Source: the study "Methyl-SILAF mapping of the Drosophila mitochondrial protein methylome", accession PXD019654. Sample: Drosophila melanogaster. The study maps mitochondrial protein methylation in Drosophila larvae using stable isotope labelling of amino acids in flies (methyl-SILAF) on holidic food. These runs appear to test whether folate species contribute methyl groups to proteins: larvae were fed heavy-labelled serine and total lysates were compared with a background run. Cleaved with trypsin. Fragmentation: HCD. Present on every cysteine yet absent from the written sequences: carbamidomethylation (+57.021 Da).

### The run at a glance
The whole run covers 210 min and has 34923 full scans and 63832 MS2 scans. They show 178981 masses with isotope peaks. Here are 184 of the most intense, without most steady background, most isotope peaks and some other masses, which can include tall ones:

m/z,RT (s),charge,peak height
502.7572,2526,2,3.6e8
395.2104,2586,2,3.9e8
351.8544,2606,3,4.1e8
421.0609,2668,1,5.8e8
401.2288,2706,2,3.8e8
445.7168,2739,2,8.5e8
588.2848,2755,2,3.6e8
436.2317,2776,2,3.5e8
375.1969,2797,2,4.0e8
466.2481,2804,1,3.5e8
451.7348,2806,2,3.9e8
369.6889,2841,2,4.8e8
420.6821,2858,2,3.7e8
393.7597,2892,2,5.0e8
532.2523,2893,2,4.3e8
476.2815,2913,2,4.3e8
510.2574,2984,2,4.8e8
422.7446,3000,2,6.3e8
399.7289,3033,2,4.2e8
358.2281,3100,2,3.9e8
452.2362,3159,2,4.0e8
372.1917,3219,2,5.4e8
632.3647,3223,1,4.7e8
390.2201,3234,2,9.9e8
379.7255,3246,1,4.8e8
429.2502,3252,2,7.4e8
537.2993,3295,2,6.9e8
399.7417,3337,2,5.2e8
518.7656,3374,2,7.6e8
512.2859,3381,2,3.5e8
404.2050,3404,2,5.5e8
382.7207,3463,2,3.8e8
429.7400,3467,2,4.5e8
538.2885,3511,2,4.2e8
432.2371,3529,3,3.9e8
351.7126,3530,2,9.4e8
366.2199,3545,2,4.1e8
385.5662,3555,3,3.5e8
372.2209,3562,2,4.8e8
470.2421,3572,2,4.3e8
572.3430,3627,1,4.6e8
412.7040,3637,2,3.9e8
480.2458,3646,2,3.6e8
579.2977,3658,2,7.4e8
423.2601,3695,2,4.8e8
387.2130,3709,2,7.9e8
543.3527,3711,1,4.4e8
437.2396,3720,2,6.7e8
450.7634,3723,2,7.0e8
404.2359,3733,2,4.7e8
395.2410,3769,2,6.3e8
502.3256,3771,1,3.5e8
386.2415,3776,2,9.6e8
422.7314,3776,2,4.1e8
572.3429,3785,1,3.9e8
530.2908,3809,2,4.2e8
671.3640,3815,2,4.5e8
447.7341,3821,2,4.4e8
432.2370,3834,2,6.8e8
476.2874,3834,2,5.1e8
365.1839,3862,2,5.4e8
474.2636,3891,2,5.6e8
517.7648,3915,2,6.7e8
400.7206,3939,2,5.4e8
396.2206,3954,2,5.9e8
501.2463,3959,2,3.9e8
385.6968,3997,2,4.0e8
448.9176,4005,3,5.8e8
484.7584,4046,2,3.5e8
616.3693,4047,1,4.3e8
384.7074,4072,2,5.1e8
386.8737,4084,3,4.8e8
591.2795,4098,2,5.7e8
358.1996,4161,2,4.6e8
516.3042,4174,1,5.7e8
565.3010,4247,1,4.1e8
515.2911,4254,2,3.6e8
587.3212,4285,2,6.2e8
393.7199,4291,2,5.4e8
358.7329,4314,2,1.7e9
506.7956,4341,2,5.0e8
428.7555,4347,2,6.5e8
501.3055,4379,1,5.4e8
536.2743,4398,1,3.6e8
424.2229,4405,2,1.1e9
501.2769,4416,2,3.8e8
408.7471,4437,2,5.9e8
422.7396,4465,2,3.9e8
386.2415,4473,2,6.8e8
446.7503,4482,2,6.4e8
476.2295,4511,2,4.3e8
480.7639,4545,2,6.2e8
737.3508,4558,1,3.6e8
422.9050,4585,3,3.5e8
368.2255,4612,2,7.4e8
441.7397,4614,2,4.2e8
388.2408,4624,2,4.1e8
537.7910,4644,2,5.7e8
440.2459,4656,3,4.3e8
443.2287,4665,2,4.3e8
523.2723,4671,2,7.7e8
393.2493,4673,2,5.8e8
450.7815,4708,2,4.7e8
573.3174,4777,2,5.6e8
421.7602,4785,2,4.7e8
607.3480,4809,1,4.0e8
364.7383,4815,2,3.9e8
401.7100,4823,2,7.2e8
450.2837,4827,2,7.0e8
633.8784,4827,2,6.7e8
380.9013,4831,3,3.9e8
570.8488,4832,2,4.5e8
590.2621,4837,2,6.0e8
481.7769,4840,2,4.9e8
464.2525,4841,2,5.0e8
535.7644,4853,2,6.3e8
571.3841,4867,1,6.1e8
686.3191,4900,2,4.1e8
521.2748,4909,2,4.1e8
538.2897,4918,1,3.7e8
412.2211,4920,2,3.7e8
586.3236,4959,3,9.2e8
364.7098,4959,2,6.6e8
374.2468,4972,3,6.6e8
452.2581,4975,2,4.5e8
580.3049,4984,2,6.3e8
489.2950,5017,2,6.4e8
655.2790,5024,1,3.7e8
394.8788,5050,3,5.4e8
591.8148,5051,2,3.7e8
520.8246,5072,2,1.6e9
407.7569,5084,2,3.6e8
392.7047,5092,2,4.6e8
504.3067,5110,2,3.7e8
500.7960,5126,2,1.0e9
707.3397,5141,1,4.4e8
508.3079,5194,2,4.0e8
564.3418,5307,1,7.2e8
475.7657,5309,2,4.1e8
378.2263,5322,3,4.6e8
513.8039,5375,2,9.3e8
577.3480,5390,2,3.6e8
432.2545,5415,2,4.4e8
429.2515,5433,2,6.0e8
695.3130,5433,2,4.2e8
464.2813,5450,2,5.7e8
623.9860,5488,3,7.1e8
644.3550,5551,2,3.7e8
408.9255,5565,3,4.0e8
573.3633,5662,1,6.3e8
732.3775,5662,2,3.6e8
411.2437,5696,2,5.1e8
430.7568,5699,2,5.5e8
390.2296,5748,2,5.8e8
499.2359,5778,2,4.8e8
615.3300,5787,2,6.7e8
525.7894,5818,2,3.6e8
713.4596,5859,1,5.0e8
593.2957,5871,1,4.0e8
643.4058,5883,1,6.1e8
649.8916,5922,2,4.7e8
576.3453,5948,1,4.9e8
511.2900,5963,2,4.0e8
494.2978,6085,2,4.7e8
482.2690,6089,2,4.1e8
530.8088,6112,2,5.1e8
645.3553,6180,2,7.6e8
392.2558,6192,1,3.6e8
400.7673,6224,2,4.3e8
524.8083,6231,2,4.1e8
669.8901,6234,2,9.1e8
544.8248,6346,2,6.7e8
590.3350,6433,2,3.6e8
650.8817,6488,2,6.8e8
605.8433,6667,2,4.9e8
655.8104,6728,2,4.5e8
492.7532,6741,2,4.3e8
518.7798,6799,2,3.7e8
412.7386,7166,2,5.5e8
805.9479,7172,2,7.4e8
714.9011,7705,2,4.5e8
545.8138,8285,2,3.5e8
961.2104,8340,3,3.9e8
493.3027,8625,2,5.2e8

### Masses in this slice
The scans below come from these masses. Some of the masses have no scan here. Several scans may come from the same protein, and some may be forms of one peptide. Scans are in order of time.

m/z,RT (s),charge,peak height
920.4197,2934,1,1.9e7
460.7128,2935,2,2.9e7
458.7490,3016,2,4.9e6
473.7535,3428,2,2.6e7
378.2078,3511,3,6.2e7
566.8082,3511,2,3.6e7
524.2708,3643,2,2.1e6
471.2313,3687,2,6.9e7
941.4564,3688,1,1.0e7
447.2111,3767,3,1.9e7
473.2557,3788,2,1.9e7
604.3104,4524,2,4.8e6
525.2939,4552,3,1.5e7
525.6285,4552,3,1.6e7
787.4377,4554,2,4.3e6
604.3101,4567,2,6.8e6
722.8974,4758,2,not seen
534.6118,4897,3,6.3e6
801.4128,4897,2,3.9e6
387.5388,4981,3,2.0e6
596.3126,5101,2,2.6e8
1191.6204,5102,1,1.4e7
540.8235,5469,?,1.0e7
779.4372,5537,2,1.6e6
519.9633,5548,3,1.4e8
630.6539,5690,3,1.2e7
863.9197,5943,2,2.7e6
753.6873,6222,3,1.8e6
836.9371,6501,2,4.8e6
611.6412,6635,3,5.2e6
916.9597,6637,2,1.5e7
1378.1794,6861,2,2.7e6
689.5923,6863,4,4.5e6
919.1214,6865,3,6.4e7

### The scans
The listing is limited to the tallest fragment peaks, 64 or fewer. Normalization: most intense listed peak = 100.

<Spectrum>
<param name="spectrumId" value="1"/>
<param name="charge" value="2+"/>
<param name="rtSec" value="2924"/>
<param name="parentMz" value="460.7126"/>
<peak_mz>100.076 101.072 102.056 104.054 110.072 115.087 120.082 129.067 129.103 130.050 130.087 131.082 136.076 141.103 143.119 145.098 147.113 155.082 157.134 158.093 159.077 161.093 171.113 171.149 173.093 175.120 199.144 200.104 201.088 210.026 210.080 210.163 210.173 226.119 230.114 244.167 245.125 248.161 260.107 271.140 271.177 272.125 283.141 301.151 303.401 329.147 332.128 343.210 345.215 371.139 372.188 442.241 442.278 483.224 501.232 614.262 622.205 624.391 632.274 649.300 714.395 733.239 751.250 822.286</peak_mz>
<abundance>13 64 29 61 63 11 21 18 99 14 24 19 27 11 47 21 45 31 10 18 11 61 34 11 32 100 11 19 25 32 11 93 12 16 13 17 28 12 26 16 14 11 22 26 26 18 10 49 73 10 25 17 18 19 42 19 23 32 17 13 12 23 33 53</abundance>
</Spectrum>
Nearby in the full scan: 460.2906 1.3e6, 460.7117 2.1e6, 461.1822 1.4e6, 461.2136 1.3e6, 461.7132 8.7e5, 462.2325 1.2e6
Peptide call: ATQAEMQAA - confident
Protein: Probable methylmalonate-semialdehyde/malonate-semialdehyde dehydrogenase [acylating], mitochondrial (CG17896, Q7KW39)
Annotation: Q immonium at 101.072, E immonium at 102.056, M immonium at 104.054, a2 at 145.098, b2-H2O at 155.082, y2 at 161.093, b2 at 173.093, y3-H2O at 271.140, y3-NH3 at 272.125, b3-H2O at 283.141, b3 at 301.151, int QAE at 329.147, int AEM at 332.128, b4 at 372.188, b5-H2O at 483.224, b5 at 501.232, b6-H2O at 614.262, b6 at 632.274

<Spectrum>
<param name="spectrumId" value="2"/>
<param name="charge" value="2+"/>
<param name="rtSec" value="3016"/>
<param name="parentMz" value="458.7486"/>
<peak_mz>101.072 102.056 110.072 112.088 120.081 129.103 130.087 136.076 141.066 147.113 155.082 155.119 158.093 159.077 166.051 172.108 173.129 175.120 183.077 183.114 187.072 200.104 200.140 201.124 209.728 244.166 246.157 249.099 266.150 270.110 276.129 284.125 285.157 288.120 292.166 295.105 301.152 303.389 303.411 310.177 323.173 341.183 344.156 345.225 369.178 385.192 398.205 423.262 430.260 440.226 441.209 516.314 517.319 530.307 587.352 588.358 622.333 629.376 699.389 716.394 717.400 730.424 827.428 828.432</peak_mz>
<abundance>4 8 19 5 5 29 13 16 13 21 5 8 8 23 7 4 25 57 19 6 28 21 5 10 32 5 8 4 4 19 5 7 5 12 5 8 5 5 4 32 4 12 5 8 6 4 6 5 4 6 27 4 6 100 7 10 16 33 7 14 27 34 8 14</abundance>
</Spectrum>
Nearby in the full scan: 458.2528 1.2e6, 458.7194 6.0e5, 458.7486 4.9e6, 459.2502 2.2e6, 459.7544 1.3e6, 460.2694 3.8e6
Peptide call: GETVANVAR - fairly confident
Protein: Probable methylmalonate-semialdehyde/malonate-semialdehyde dehydrogenase [acylating], mitochondrial (CG17896, Q7KW39)
Annotation: E immonium at 102.056, R-NH3 immonium at 112.088, y1-NH3 at 158.093, a2 at 159.077, y1 at 175.120, b2 at 187.072, y2 at 246.157, b3-H2O at 270.110, int VAN at 285.157, b3 at 288.120, y3 at 345.225, b4-H2O at 369.178, y5 at 530.307, y6 at 629.376, y7 at 730.424

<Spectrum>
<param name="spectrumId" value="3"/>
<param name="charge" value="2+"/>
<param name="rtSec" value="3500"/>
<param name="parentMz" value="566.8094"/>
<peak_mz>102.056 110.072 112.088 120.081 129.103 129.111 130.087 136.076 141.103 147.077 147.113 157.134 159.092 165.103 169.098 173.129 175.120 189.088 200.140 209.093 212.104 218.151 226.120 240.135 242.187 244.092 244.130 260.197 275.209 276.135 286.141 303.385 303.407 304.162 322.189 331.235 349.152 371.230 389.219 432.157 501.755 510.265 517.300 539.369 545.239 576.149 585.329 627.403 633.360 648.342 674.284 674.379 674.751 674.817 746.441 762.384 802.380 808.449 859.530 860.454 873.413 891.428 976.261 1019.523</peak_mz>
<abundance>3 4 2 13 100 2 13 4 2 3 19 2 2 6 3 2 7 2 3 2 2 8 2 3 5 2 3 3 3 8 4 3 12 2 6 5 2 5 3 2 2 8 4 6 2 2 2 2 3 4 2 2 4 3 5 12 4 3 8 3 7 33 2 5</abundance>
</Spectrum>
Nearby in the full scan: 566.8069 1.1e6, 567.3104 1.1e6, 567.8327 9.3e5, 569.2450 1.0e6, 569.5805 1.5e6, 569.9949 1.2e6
Peptide call: IKENMGELAK - confident
Protein: Probable methylmalonate-semialdehyde/malonate-semialdehyde dehydrogenase [acylating], mitochondrial (CG17896, Q7KW39)
Annotation: E immonium at 102.056, y1-H2O at 129.103, y1-NH3 at 130.087, y1 at 147.113, y2-H2O at 200.140, y2 at 218.151, b2 at 242.187, y3 at 331.235, b3 at 371.230, int ENMG at 432.157, y9-NH3++ at 501.755, y9++ at 510.265, y5 at 517.300, y6 at 648.342, y7 at 762.384, b7 at 802.380, y8-H2O at 873.413, y8 at 891.428, y9 at 1019.523

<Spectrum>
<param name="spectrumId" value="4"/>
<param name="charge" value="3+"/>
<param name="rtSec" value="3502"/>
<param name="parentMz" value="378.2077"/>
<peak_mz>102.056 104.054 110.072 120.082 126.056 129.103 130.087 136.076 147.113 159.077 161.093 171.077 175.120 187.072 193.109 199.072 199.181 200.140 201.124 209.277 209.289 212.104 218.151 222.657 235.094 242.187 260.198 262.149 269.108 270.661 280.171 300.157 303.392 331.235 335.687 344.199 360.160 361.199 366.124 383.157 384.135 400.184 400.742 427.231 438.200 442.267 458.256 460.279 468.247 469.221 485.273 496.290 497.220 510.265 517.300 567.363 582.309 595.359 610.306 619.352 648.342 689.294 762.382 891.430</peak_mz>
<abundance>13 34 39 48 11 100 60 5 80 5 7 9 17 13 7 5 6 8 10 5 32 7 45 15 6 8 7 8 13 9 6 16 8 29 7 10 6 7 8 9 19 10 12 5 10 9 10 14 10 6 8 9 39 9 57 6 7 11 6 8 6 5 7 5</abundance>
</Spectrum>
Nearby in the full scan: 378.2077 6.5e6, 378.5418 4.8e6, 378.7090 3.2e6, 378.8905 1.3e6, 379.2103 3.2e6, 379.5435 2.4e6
Same neutral mass as scan 3, at another charge and at about the same time. Shared peaks include that scan's y1, y2, y3, y5, y6, y7, y8 and y9++.
Peptide call: IKENMGELAK - confident
Protein: Probable methylmalonate-semialdehyde/malonate-semialdehyde dehydrogenase [acylating], mitochondrial (CG17896, Q7KW39)
Annotation: E immonium at 102.056, M immonium at 104.054, y1-H2O at 129.103, y1-NH3 at 130.087, y1 at 147.113, y2-H2O at 200.140, y2-NH3 at 201.124, y2 at 218.151, b2 at 242.187, int GEL at 300.157, y3 at 331.235, y4-H2O at 442.267, y4 at 460.279, b4-NH3 at 468.247, b4 at 485.273, y9++ at 510.265, y5 at 517.300, y6 at 648.342, y7 at 762.382, y8 at 891.430

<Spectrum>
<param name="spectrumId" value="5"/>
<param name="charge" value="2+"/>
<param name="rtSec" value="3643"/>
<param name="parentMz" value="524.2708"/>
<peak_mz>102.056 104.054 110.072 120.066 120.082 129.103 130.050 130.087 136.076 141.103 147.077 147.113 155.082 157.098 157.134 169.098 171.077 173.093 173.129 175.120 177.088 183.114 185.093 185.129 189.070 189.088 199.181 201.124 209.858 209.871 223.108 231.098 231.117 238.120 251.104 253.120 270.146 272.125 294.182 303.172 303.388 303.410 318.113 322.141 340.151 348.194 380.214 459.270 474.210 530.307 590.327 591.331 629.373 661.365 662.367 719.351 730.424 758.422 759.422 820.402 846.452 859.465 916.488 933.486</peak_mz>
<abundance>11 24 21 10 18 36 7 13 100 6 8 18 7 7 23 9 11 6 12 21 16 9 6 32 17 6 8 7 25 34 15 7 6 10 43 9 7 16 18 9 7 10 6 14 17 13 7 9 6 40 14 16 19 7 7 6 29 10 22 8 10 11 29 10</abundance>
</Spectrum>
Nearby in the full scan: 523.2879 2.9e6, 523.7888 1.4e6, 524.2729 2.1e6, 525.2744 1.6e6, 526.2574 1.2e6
Compared with scan 2, the neutral mass is about 131.04 Da heavier. Recurring here: scan 2's y1, y5, y6 and y7. Moved by the same mass: that scan's b2 to 318.113 (b3 here).
Peptide call: MGETVANVAR - confident
Protein: Probable methylmalonate-semialdehyde/malonate-semialdehyde dehydrogenase [acylating], mitochondrial (CG17896, Q7KW39)
Annotation: E immonium at 102.056, M immonium at 104.054, y1 at 175.120, b2 at 189.070, b3 at 318.113, y4 at 459.270, y5 at 530.307, y6 at 629.373, y7 at 730.424, y8 at 859.465, y9 at 916.488

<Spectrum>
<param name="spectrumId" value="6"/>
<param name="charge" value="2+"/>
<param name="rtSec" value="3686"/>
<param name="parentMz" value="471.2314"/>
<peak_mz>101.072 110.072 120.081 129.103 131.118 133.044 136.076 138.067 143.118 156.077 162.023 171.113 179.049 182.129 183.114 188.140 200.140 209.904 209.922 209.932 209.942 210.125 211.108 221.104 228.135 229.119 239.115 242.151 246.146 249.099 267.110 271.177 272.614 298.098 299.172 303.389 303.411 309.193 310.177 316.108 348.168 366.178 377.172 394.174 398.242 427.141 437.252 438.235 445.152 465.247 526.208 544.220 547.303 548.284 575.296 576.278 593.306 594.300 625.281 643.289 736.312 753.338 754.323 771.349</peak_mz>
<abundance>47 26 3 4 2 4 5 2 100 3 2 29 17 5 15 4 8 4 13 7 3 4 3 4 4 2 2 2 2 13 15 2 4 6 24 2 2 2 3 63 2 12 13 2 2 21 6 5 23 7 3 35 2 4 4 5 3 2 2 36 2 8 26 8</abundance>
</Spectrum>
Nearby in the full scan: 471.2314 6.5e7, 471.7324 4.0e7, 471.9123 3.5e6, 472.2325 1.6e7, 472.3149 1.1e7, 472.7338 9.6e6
Peptide call: GLQVVEHC - confident
Protein: Probable methylmalonate-semialdehyde/malonate-semialdehyde dehydrogenase [acylating], mitochondrial (CG17896, Q7KW39)
Annotation: Q immonium at 101.072, H immonium at 110.072, C(cam) immonium at 133.044, a2 at 143.118, b2 at 171.113, y1 at 179.049, int QV-CO at 200.140, int VE-H2O at 211.108, int QV at 228.135, int VE at 229.119, int EH-CO at 239.115, int LQ at 242.151, int EH-H2O at 249.099, int EH at 267.110, a3 at 271.177, y4++ at 272.614, y2-H2O at 298.098, b3 at 299.172, y2 at 316.108, int VEH-H2O at 348.168, int VEH at 366.178, y6-H2O++ at 377.172, b4 at 398.242, y3-H2O at 427.141, y3 at 445.152, int VVEH at 465.247, y4-H2O at 526.208, y4 at 544.220, y5-H2O at 625.281, y5 at 643.289, y6-H2O at 753.338, y6-NH3 at 754.323, y6 at 771.349

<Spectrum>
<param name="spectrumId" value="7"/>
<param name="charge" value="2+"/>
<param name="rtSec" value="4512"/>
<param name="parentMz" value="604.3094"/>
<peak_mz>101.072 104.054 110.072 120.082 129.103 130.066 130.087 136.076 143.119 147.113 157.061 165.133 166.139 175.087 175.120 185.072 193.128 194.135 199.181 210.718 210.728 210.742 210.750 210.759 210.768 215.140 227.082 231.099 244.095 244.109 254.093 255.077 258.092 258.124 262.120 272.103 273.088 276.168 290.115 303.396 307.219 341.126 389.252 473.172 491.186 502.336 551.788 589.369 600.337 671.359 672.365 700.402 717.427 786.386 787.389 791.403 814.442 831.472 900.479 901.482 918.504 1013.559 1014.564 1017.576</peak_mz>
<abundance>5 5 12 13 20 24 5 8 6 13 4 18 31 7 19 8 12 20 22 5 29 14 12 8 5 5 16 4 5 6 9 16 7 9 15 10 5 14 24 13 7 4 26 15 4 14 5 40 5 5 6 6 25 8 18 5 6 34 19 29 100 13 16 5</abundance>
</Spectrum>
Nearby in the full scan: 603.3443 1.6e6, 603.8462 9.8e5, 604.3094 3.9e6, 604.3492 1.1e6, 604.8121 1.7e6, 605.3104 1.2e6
Peptide call: SW[Oxidation]SNQSILTR - leaning
Protein: Probable methylmalonate-semialdehyde/malonate-semialdehyde dehydrogenase [acylating], mitochondrial (CG17896, Q7KW39), if the peptide is right
Annotation: Q immonium at 101.072, y1 at 175.120, int LT at 215.140, a2 at 262.120, b2-H2O at 272.103, y2 at 276.168, b2 at 290.115, y3 at 389.252, b4 at 491.186, y4 at 502.336, y9-H2O++ at 551.788, y5 at 589.369, y6-NH3 at 700.402, y6 at 717.427, y7-NH3 at 814.442, y7 at 831.472, y8-NH3 at 901.482, y8 at 918.504

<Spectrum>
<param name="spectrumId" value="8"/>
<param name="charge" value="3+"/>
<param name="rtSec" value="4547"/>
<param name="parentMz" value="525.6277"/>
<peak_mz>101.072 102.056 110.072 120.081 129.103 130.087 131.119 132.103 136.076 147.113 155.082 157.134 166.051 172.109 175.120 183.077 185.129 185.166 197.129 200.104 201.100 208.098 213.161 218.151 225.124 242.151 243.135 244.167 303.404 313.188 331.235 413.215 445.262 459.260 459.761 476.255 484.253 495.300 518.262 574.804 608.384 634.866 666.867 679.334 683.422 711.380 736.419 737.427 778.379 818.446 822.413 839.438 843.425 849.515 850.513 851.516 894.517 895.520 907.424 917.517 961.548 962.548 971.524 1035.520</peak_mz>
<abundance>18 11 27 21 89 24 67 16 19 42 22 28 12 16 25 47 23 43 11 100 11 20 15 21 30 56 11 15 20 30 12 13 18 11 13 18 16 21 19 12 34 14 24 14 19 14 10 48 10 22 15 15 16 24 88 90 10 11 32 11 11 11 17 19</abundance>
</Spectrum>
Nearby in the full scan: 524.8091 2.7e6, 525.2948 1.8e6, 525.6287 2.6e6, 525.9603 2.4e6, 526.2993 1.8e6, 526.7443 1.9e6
Peptide call: LQALIKENM[Oxidation]GELAK with an M+1 precursor - confident
Protein: Probable methylmalonate-semialdehyde/malonate-semialdehyde dehydrogenase [acylating], mitochondrial (CG17896, Q7KW39)
Annotation: Q immonium at 101.072, E immonium at 102.056, y1-H2O at 129.103, y1-NH3 at 130.087, y1 at 147.113, y2 at 218.151, b2-NH3 at 225.124, b2 at 242.151, b3 at 313.188, y3 at 331.235, y9++ at 518.262, y10++ at 574.804, y12-CH4SO++ at 634.866, y12++ at 666.867, y7 at 778.379, y8-CH4SO at 843.425, y8 at 907.424, y9-CH4SO at 971.524, y9 at 1035.520

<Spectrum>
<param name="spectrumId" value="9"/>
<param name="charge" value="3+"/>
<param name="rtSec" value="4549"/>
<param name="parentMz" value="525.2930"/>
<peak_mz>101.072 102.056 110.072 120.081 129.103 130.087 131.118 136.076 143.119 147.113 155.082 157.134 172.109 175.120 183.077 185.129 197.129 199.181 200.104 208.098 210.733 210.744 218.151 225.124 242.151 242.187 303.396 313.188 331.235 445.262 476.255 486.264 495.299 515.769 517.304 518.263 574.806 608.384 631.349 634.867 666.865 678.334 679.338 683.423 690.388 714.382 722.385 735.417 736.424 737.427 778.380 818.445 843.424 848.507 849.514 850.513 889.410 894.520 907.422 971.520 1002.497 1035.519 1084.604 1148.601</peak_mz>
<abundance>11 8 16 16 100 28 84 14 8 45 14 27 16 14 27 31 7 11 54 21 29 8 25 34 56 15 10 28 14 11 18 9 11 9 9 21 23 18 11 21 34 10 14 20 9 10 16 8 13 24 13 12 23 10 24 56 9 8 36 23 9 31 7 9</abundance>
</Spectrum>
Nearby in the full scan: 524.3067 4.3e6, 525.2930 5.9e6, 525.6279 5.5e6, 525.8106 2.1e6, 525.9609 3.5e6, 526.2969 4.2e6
Relative to scan 3, this peptide measures about 441.25 Da heavier. The peaks in common include scan 3's y1, y2, y3 and y5.
Peptide call: LQALIKENM[Oxidation]GELAK - confident
Protein: Probable methylmalonate-semialdehyde/malonate-semialdehyde dehydrogenase [acylating], mitochondrial (CG17896, Q7KW39)
Annotation: Q immonium at 101.072, E immonium at 102.056, y1-H2O at 129.103, y1-NH3 at 130.087, y1 at 147.113, y2 at 218.151, b2-NH3 at 225.124, b2 at 242.151, b3 at 313.188, y3 at 331.235, y9-CH4SO++ at 486.264, y5 at 517.304, y9++ at 518.263, y10++ at 574.806, y11++ at 631.349, y12-CH4SO++ at 634.867, y12++ at 666.865, b13++ at 714.382, y13-NH3++ at 722.385, y7 at 778.380, y8-CH4SO at 843.424, y8-H2O at 889.410, y8 at 907.422, y9-CH4SO at 971.520, y9 at 1035.519, y10-CH4SO at 1084.604, y10 at 1148.601

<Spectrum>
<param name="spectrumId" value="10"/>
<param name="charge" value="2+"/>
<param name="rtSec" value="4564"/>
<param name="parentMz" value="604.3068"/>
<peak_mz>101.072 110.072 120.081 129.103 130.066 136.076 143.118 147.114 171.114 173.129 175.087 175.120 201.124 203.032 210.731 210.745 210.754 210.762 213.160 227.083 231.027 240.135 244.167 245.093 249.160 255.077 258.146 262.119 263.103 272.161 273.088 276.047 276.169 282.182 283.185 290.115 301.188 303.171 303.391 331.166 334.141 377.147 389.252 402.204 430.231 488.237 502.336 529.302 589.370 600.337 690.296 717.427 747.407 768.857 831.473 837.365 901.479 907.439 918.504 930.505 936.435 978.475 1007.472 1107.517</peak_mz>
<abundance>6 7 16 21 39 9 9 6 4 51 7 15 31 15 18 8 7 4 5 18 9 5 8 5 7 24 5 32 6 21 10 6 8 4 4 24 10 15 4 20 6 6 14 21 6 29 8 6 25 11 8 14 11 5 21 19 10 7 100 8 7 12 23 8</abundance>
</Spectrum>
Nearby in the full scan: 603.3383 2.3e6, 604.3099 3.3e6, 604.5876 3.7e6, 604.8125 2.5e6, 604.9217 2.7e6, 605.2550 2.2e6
Peptide call: SW[Oxidation]SNQSILTR - leaning
Protein: Probable methylmalonate-semialdehyde/malonate-semialdehyde dehydrogenase [acylating], mitochondrial (CG17896, Q7KW39), if the peptide is right
Annotation: Q immonium at 101.072, y1 at 175.120, a2 at 262.119, y2 at 276.169, b2 at 290.115, b3 at 377.147, y3 at 389.252, y4 at 502.336, y5 at 589.370, y6 at 717.427, y7 at 831.473, y8-NH3 at 901.479, y8 at 918.504

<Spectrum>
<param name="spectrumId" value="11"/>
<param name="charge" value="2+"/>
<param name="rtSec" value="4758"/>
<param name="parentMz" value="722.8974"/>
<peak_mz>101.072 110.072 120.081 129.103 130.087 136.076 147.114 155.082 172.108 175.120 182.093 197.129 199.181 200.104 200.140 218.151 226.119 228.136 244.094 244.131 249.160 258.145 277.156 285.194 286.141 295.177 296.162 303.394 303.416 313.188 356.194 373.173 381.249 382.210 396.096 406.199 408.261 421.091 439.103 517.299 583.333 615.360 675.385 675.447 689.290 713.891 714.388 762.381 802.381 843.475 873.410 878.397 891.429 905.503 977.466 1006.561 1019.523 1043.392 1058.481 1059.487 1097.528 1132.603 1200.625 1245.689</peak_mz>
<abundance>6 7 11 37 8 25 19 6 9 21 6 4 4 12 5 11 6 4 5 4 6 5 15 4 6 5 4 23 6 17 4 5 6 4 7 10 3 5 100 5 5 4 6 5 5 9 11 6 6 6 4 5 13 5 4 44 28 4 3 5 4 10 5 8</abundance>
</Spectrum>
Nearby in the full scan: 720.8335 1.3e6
Compared with scan 3, the neutral mass is about 312.18 Da heavier. The peaks in common include that scan's y1, y2, y5, y7, y8 and y9.
Peptide call: QALIKENMGELAK - confident
Protein: Probable methylmalonate-semialdehyde/malonate-semialdehyde dehydrogenase [acylating], mitochondrial (CG17896, Q7KW39)
Annotation: a1 at 101.072, y1-H2O at 129.103, y1-NH3 at 130.087, y1 at 147.114, a2 at 172.108, b2-H2O at 182.093, b2 at 200.104, y2-H2O at 200.140, y2 at 218.151, a3 at 285.194, b3-H2O at 295.177, b3-NH3 at 296.162, b3 at 313.188, b4-H2O at 408.261, y5 at 517.299, parent-H2O++ at 713.891, parent-NH3++ at 714.388, y7 at 762.381, y8-H2O at 873.410, y8 at 891.429, y9 at 1019.523, b10-NH3 at 1097.528, y10 at 1132.603, y11 at 1245.689

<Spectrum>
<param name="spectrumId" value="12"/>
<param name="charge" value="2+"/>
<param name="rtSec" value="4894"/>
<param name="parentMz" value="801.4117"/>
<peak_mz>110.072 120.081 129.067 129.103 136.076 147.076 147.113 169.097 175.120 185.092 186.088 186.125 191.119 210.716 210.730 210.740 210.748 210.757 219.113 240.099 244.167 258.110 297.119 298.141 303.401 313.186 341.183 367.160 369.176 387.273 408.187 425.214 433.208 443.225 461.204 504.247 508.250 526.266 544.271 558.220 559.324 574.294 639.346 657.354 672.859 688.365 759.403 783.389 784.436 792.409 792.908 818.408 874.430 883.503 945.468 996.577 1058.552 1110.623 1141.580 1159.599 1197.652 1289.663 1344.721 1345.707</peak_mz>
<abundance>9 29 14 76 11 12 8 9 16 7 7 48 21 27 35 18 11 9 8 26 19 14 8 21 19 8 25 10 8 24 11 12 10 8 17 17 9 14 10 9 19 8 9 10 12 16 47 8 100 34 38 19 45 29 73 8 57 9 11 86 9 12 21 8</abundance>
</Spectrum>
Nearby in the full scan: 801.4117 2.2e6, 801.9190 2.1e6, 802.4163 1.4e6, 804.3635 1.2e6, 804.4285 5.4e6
Peptide call: EQGKTLADAEGDVLR - confident
Protein: Probable methylmalonate-semialdehyde/malonate-semialdehyde dehydrogenase [acylating], mitochondrial (CG17896, Q7KW39)
Annotation: y1 at 175.120, int QG at 186.088, int GK at 186.125, b2-H2O at 240.099, b2 at 258.110, b3-H2O at 297.119, y3 at 387.273, b4-H2O at 425.214, b4 at 443.225, b5-H2O at 526.266, b5 at 544.271, y5 at 559.324, b6-H2O at 639.346, b6 at 657.354, y13++ at 672.859, y6 at 688.365, y7 at 759.403, parent-H2O++ at 792.409, parent-NH3++ at 792.908, y8 at 874.430, y9 at 945.468, y10 at 1058.552, y11-H2O at 1141.580, y11 at 1159.599, y13 at 1344.721

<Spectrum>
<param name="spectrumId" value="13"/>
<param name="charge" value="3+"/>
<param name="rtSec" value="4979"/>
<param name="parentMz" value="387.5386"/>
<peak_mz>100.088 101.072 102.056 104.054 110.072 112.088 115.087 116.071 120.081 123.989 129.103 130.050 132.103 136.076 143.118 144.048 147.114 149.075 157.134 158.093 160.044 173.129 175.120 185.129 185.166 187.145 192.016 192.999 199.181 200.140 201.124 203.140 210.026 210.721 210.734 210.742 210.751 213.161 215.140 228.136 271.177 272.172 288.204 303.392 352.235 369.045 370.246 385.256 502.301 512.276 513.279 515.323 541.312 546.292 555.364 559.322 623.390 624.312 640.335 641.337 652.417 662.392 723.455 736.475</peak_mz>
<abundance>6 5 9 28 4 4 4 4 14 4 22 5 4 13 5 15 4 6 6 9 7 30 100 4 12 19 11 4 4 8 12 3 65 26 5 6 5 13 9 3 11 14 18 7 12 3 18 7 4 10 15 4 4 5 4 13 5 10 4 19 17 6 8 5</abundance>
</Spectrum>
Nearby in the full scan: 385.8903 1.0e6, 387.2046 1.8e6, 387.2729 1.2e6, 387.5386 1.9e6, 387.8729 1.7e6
Peptide call: TLADAEGDVLR with an M+1 precursor - confident
Protein: Probable methylmalonate-semialdehyde/malonate-semialdehyde dehydrogenase [acylating], mitochondrial (CG17896, Q7KW39)
Annotation: E immonium at 102.056, R-NH3 immonium at 112.088, y1-NH3 at 158.093, y1 at 175.120, a2 at 187.145, b2 at 215.140, y2-NH3 at 271.177, y2 at 288.204, y3-NH3 at 370.246, y4 at 502.301, y5-H2O at 541.312, y5 at 559.322

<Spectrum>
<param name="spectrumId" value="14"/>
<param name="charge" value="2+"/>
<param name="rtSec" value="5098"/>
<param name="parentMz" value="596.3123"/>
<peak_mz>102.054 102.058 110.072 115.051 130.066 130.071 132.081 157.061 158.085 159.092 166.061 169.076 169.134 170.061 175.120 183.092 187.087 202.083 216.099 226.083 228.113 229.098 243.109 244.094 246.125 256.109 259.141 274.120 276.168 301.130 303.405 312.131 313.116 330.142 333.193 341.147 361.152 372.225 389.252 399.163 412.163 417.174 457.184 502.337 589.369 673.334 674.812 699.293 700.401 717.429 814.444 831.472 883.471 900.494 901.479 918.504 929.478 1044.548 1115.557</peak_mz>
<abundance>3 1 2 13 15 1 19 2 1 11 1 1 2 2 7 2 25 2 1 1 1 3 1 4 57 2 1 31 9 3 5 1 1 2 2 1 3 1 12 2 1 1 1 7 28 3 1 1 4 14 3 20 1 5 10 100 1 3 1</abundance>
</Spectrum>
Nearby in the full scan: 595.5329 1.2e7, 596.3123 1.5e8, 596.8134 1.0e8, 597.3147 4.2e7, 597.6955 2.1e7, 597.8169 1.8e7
Peptide call: SWSNQSILTR - confident
Protein: Probable methylmalonate-semialdehyde/malonate-semialdehyde dehydrogenase [acylating], mitochondrial (CG17896, Q7KW39)
Annotation: W immonium at 159.092, y1 at 175.120, int SN at 202.083, int QS at 216.099, int NQ at 243.109, a2 at 246.125, b2-H2O at 256.109, y2-NH3 at 259.141, b2 at 274.120, y2 at 276.168, int SNQ-H2O at 312.131, int SNQ at 330.142, b3 at 361.152, y3-NH3 at 372.225, y3 at 389.252, int SNQS at 417.174, b4-H2O at 457.184, y4 at 502.337, y5 at 589.369, y6-NH3 at 700.401, y6 at 717.429, y7-NH3 at 814.444, y7 at 831.472, y8-H2O at 900.494, y8-NH3 at 901.479, y8 at 918.504

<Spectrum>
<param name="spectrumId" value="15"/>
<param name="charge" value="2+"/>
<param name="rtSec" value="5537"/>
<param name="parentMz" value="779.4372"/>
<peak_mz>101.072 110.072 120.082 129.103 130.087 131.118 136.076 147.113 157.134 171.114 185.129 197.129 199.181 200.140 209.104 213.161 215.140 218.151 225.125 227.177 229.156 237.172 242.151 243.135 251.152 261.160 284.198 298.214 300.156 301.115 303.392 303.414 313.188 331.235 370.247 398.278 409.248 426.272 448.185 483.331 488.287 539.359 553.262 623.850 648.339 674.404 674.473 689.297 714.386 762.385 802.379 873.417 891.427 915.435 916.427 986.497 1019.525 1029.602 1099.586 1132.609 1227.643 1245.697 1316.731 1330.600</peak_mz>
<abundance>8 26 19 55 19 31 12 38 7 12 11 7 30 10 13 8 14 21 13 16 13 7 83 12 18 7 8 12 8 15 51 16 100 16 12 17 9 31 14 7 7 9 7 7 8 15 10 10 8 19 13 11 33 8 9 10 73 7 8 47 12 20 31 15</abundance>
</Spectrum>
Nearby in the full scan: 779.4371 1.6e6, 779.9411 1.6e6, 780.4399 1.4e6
Against scan 9, this peptide measures about 16.00 Da lighter. The peaks in common include scan 9's b2, b3, y1, y2 and y3. Shifted by that mass: that scan's y7 to 762.385, y8 to 891.427, y9 to 1019.525, y10 to 1132.609.
Peptide call: LQALIKENMGELAK - confident
Protein: Probable methylmalonate-semialdehyde/malonate-semialdehyde dehydrogenase [acylating], mitochondrial (CG17896, Q7KW39)
Annotation: Q immonium at 101.072, y1-H2O at 129.103, y1-NH3 at 130.087, y1 at 147.113, int AL-CO at 157.134, int AL at 185.129, int LI-CO at 199.181, y2-H2O at 200.140, int EL-CO at 215.140, y2 at 218.151, b2-NH3 at 225.125, int LI at 227.177, b2 at 242.151, int EL at 243.135, int ALI at 298.214, int GEL at 300.156, b3 at 313.188, y3 at 331.235, a4 at 398.278, b4-NH3 at 409.248, b4 at 426.272, b5 at 539.359, y6 at 648.339, y13-NH3++ at 714.386, y7 at 762.385, y8-H2O at 873.417, y8 at 891.427, y9 at 1019.525, y10 at 1132.609, b11 at 1227.643, y11 at 1245.697, y12 at 1316.731

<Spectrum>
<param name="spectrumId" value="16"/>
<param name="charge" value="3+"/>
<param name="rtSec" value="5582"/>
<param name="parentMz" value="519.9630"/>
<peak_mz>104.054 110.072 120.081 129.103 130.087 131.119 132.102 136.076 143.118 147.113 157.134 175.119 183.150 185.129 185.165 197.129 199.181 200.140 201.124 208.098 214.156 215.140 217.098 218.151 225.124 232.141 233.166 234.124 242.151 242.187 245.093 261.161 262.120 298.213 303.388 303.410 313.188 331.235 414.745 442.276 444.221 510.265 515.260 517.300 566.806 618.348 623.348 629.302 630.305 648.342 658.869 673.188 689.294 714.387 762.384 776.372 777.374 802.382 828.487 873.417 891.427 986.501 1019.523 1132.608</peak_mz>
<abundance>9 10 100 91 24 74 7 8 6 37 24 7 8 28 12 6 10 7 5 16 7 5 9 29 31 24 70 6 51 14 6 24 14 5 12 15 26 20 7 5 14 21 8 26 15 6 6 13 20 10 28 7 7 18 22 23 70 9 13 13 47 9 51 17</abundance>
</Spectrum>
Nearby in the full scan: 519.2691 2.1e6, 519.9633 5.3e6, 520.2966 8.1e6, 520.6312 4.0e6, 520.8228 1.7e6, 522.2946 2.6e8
Same neutral mass as scan 15, in a different charge state. Shared peaks include that scan's y1, y2, y3, y6, y7, y8, y9 and y10.
Peptide call: LQALIKENMGELAK - confident
Protein: Probable methylmalonate-semialdehyde/malonate-semialdehyde dehydrogenase [acylating], mitochondrial (CG17896, Q7KW39)
Annotation: M immonium at 104.054, y1-H2O at 129.103, y1-NH3 at 130.087, y1 at 147.113, y2-H2O at 200.140, y2-NH3 at 201.124, a2 at 214.156, y2 at 218.151, b2-NH3 at 225.124, b2 at 242.151, int ALI at 298.213, b3 at 313.188, y3 at 331.235, y9++ at 510.265, y5 at 517.300, y10++ at 566.806, y11++ at 623.348, y6 at 648.342, y12++ at 658.869, y13-NH3++ at 714.387, y7 at 762.384, y8-H2O at 873.417, y8 at 891.427, y9 at 1019.523, y10 at 1132.608

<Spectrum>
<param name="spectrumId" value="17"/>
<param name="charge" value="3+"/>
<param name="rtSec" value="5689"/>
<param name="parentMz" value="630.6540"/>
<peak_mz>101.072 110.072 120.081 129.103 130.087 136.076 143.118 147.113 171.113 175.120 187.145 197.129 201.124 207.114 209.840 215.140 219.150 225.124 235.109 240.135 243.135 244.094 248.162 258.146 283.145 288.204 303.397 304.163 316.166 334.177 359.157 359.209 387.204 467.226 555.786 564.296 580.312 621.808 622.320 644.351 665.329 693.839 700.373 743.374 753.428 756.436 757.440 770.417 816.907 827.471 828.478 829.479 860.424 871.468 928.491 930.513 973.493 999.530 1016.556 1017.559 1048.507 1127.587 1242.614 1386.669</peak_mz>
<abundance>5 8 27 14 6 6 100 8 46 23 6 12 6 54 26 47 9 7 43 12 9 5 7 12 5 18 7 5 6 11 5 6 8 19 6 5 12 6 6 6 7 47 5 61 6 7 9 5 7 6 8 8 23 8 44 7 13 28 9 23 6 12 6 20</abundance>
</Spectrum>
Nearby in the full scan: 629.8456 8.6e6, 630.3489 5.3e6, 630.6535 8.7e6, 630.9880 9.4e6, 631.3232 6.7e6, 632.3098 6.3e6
Peptide call: AVSFVGSDQAGKYIYER - confident
Protein: Probable methylmalonate-semialdehyde/malonate-semialdehyde dehydrogenase [acylating], mitochondrial (CG17896, Q7KW39)
Annotation: Q immonium at 101.072, F immonium at 120.081, Y immonium at 136.076, a2 at 143.118, b2 at 171.113, y1 at 175.120, int SF-CO at 207.114, int SF at 235.109, b3-H2O at 240.135, int DQ at 244.094, b3 at 258.146, y2 at 304.163, int VSF-H2O at 316.166, int VSF at 334.177, int VGSD at 359.157, b4-H2O at 387.204, y3 at 467.226, y9-NH3++ at 555.786, y9++ at 564.296, y4 at 580.312, y10++ at 621.808, y11++ at 665.329, y12++ at 693.839, y5 at 743.374, y14++ at 816.907, y15++ at 860.424, y6 at 871.468, y7 at 928.491, y8 at 999.530, y9 at 1127.587, y10 at 1242.614, y12 at 1386.669

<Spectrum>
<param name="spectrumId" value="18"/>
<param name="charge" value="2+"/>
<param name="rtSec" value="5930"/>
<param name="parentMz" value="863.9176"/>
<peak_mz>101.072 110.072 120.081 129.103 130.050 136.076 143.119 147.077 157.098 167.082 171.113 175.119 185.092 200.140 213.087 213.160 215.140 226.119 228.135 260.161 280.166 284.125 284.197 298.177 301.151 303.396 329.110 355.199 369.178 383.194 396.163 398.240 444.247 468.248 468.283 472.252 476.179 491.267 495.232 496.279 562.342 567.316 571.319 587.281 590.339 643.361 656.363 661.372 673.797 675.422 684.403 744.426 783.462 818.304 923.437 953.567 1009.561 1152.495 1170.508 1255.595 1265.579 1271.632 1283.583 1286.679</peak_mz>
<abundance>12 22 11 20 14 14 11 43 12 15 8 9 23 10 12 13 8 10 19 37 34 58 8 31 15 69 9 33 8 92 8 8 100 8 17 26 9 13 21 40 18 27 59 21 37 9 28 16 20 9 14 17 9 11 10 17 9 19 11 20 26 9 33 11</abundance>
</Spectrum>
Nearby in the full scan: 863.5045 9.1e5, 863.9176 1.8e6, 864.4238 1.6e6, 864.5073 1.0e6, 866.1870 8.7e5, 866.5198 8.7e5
Peptide call: GLQVVEHCCSIPSLQ - confident
Protein: Probable methylmalonate-semialdehyde/malonate-semialdehyde dehydrogenase [acylating], mitochondrial (CG17896, Q7KW39)
Annotation: Q immonium at 101.072, H immonium at 110.072, y1-NH3 at 130.050, a2 at 143.119, y1 at 147.077, b2 at 171.113, y2 at 260.161, int SIP-H2O at 280.166, int SIP at 298.177, b4 at 398.240, y4 at 444.247, b8 at 923.437, b10-H2O at 1152.495, b10 at 1170.508, a11 at 1255.595, b11-H2O at 1265.579, b11 at 1283.583

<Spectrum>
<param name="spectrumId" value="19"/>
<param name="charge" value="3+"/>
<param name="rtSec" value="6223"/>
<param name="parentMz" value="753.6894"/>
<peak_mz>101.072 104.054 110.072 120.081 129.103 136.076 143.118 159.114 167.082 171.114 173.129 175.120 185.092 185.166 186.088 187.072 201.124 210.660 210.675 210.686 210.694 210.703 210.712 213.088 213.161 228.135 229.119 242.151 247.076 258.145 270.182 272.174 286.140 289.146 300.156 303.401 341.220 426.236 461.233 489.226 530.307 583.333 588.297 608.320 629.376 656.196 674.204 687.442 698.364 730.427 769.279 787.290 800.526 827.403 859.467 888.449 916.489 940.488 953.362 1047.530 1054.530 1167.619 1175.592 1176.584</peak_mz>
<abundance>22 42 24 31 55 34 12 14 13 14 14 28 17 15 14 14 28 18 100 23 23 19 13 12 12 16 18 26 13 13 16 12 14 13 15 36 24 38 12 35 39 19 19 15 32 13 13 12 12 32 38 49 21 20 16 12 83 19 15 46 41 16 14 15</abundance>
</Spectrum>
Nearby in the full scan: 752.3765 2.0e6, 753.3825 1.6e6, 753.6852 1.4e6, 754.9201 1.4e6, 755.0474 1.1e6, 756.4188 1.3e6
Compared with scan 5, the neutral mass is about 1211.52 Da heavier. Shared peaks include scan 5's y1, y5, y6, y7, y8 and y9.
Peptide call: EHCCSIPSLQMGETVANVAR - confident
Protein: Probable methylmalonate-semialdehyde/malonate-semialdehyde dehydrogenase [acylating], mitochondrial (CG17896, Q7KW39)
Annotation: Q immonium at 101.072, M immonium at 104.054, H immonium at 110.072, y1 at 175.120, int PSLQ at 426.236, y5 at 530.307, y11++ at 588.297, y6 at 629.376, b5-H2O at 656.196, b5 at 674.204, y7 at 730.427, b6-H2O at 769.279, b6 at 787.290, y8 at 859.467, y9 at 916.489, b8-H2O at 953.362, y10 at 1047.530, y11 at 1175.592

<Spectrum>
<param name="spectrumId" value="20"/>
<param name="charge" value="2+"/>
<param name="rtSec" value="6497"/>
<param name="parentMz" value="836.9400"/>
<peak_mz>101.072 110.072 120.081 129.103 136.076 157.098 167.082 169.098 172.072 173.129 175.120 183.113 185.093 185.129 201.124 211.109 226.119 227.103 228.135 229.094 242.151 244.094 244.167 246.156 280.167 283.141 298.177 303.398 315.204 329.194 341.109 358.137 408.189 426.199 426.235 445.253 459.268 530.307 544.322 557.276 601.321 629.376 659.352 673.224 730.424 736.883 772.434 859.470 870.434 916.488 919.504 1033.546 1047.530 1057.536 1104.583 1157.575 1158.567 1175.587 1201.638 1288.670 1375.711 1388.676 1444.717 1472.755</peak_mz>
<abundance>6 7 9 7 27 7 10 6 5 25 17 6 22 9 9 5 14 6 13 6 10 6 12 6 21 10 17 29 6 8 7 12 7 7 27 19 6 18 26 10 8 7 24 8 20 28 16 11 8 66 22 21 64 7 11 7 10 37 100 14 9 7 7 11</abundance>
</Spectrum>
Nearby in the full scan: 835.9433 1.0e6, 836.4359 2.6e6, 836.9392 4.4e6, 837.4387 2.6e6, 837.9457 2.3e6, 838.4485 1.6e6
Compared with scan 19, this peptide measures about 586.18 Da lighter. The peaks in common include scan 19's y1, y5, y6, y7, y8, y9, y10 and y11.
Peptide call: SIPSLQMGETVANVAR - confident
Protein: Probable methylmalonate-semialdehyde/malonate-semialdehyde dehydrogenase [acylating], mitochondrial (CG17896, Q7KW39)
Annotation: Q immonium at 101.072, int PS-CO at 157.098, int PS-H2O at 167.082, a2 at 173.129, y1 at 175.120, b2-H2O at 183.113, int PS at 185.093, b2 at 201.124, int LQ at 242.151, y2 at 246.156, b3-H2O at 280.167, b3 at 298.177, int PSLQ at 426.235, y4 at 459.268, y5 at 530.307, int PSLQM at 557.276, y6 at 629.376, y7 at 730.424, y14++ at 736.883, y8 at 859.470, y9 at 916.488, y10 at 1047.530, y11-H2O at 1157.575, y11-NH3 at 1158.567, y11 at 1175.587, y12 at 1288.670, y13 at 1375.711, y14 at 1472.755

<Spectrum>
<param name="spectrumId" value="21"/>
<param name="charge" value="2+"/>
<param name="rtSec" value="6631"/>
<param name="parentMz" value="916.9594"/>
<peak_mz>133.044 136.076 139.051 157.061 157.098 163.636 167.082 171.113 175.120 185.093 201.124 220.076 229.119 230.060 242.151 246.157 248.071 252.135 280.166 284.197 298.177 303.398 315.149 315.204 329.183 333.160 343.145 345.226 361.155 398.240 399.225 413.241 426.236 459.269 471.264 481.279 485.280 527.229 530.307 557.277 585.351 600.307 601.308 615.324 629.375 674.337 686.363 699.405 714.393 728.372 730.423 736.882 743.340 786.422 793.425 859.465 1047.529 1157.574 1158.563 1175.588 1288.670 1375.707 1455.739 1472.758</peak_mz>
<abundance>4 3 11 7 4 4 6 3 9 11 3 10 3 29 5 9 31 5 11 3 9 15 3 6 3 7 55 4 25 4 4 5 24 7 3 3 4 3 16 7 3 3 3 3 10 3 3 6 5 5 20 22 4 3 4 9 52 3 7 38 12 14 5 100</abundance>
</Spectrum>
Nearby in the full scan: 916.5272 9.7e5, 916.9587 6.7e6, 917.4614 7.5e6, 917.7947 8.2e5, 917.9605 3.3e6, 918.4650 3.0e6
Compared with scan 20, the neutral mass is about 160.04 Da heavier. The peaks in common include that scan's y7, y8, y10, y11, y12, y13, y14 and y14++. Shifted by that mass: scan 20's b2 to 361.155 (b3 here).
Peptide call: CSIPSLQMGETVANVAR - confident
Protein: Probable methylmalonate-semialdehyde/malonate-semialdehyde dehydrogenase [acylating], mitochondrial (CG17896, Q7KW39)
Annotation: a1 at 133.044, int PS-CO at 157.098, int PS-H2O at 167.082, int VA at 171.113, y1 at 175.120, int PS at 185.093, int SI at 201.124, a2 at 220.076, b2-H2O at 230.060, int LQ at 242.151, y2 at 246.157, b2 at 248.071, int SIP-H2O at 280.166, int SIP at 298.177, int SLQ at 329.183, a3 at 333.160, b3-H2O at 343.145, y3 at 345.226, b3 at 361.155, int PSLQ at 426.236, y4 at 459.269, b5-H2O at 527.229, y5 at 530.307, int PSLQM at 557.277, y6 at 629.375, y14-NH3++ at 728.372, y7 at 730.423, y14++ at 736.882, y15++ at 793.425, y8 at 859.465, y10 at 1047.529, y11-H2O at 1157.574, y11-NH3 at 1158.563, y11 at 1175.588, y12 at 1288.670, y13 at 1375.707, y14-NH3 at 1455.739, y14 at 1472.758

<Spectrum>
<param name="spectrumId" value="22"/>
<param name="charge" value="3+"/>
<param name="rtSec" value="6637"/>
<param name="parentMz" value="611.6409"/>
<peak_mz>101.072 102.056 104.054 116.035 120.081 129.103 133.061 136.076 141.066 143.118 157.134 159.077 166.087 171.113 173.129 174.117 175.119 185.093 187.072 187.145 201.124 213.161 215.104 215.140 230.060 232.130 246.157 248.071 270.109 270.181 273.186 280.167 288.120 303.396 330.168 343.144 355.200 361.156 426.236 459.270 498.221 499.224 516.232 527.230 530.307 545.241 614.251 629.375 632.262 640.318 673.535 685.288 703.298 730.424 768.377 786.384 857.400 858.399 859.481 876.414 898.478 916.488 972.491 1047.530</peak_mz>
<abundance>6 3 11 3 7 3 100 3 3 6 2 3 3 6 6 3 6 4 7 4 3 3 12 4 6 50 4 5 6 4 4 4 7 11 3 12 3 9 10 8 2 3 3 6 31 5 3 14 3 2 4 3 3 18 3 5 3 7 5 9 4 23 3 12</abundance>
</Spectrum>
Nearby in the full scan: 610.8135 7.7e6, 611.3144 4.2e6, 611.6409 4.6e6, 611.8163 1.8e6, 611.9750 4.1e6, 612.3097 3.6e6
Same neutral mass as scan 21, in a different charge state and at about the same time. The peaks in common include that scan's b3, y1, y2, y4, y5, y6, y7 and y10.
Peptide call: CSIPSLQMGETVANVAR - confident
Protein: Probable methylmalonate-semialdehyde/malonate-semialdehyde dehydrogenase [acylating], mitochondrial (CG17896, Q7KW39)
Annotation: Q immonium at 101.072, E immonium at 102.056, M immonium at 104.054, y1 at 175.119, b2-H2O at 230.060, y2 at 246.157, b2 at 248.071, int GET-H2O at 270.109, int GET at 288.120, int ETV at 330.168, b3-H2O at 343.144, b3 at 361.156, int PSLQ at 426.236, y4 at 459.270, b5-H2O at 527.230, y5 at 530.307, b5 at 545.241, y6 at 629.375, b6-H2O at 640.318, y7 at 730.424, b7-H2O at 768.377, b7 at 786.384, y9-H2O at 898.478, y9 at 916.488, y10 at 1047.530

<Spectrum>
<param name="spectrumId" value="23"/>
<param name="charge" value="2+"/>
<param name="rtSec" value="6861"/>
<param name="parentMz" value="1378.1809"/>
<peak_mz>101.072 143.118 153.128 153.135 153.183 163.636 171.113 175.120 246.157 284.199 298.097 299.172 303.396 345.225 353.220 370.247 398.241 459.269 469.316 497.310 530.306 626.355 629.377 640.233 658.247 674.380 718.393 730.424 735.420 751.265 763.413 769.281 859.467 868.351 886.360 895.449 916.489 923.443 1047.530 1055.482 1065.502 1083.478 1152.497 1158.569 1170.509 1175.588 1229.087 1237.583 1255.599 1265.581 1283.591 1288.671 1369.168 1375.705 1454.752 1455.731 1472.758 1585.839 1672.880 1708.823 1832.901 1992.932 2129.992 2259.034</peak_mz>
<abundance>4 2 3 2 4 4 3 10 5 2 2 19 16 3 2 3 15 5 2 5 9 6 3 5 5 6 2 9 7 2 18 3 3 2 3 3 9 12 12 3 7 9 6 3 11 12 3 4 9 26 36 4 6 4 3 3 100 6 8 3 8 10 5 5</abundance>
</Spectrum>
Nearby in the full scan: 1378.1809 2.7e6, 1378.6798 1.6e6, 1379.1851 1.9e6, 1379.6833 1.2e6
Relative to scan 19, the neutral mass is about 496.30 Da heavier. The peaks in common include scan 19's y1, y5, y6, y7, y8, y9, y10 and y11. Shifted by that mass: scan 19's b5 to 1170.509 (b10 here), b6 to 1283.591 (b11 here).
Peptide call: GLQVVEHCCSIPSLQMGETVANVAR - confident
Protein: Probable methylmalonate-semialdehyde/malonate-semialdehyde dehydrogenase [acylating], mitochondrial (CG17896, Q7KW39)
Annotation: Q immonium at 101.072, a2 at 143.118, b2 at 171.113, y1 at 175.120, y2 at 246.157, int HC at 298.097, b3 at 299.172, y3 at 345.225, a4 at 370.247, b4 at 398.241, y4 at 459.269, a5 at 469.316, b5 at 497.310, y5 at 530.306, b6 at 626.355, y6 at 629.377, y7 at 730.424, a7 at 735.420, b7 at 763.413, y8 at 859.467, a8 at 895.449, y9 at 916.489, b8 at 923.443, y10 at 1047.530, b19-NH3++ at 1055.482, y19++ at 1065.502, b9 at 1083.478, b10-H2O at 1152.497, y11-NH3 at 1158.569, b10 at 1170.509, y11 at 1175.588, y22++ at 1229.087, b23++ at 1255.599, b11-H2O at 1265.581, b11 at 1283.591, y12 at 1288.671, parent-H2O++ at 1369.168, y13 at 1375.705, y14-H2O at 1454.752, y14-NH3 at 1455.731, y14 at 1472.758, y15 at 1585.839, y16 at 1672.880, b15 at 1708.823, y17 at 1832.901, y18 at 1992.932, y19 at 2129.992, y20 at 2259.034

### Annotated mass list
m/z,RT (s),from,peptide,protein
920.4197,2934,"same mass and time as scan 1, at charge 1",ATQAEMQAA,CG17896
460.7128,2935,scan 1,ATQAEMQAA,CG17896
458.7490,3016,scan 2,GETVANVAR,CG17896
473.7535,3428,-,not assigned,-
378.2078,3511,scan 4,IKENMGELAK,CG17896
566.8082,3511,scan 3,IKENMGELAK,CG17896
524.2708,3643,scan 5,MGETVANVAR,CG17896
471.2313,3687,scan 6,GLQVVEHC,CG17896
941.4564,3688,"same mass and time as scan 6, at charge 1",GLQVVEHC,CG17896
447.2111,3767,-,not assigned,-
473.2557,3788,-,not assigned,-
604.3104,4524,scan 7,SW[Oxidation]SNQSILTR (uncertain),"CG17896, if the peptide is right"
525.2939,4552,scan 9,LQALIKENM[Oxidation]GELAK,CG17896
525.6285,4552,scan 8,LQALIKENM[Oxidation]GELAK with an M+1 precursor,CG17896
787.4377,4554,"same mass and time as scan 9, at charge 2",LQALIKENM[Oxidation]GELAK,CG17896
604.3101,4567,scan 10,SW[Oxidation]SNQSILTR (uncertain),"CG17896, if the peptide is right"
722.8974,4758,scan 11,QALIKENMGELAK,CG17896
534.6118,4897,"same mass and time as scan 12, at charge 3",EQGKTLADAEGDVLR,CG17896
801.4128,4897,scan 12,EQGKTLADAEGDVLR,CG17896
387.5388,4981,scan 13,TLADAEGDVLR with an M+1 precursor,CG17896
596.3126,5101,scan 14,SWSNQSILTR,CG17896
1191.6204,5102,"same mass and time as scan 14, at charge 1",SWSNQSILTR,CG17896
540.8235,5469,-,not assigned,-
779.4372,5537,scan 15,LQALIKENMGELAK,CG17896
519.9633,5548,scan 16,LQALIKENMGELAK,CG17896
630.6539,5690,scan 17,AVSFVGSDQAGKYIYER,CG17896
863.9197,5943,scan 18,GLQVVEHCCSIPSLQ,CG17896
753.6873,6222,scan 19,EHCCSIPSLQMGETVANVAR,CG17896
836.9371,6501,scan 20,SIPSLQMGETVANVAR,CG17896
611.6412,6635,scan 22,CSIPSLQMGETVANVAR,CG17896
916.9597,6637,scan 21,CSIPSLQMGETVANVAR,CG17896
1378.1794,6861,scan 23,GLQVVEHCCSIPSLQMGETVANVAR,CG17896
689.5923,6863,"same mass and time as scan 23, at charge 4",GLQVVEHCCSIPSLQMGETVANVAR,CG17896
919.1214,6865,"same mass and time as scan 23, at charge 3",GLQVVEHCCSIPSLQMGETVANVAR,CG17896

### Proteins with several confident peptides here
- Scans 1, 2, 3, 4, 5, 6, 8, 9, 11, 12, 13, 14, 15, 16, 17, 18, 19, 20, 21, 22 and 23: 16 peptides of Probable methylmalonate-semialdehyde/malonate-semialdehyde dehydrogenase [acylating], mitochondrial (CG17896, Q7KW39). These scans cover residues 60-68, 78-87, 94-107, 112-151 and 242-258 of its 520 residues. Scans 7 and 10 may belong here too.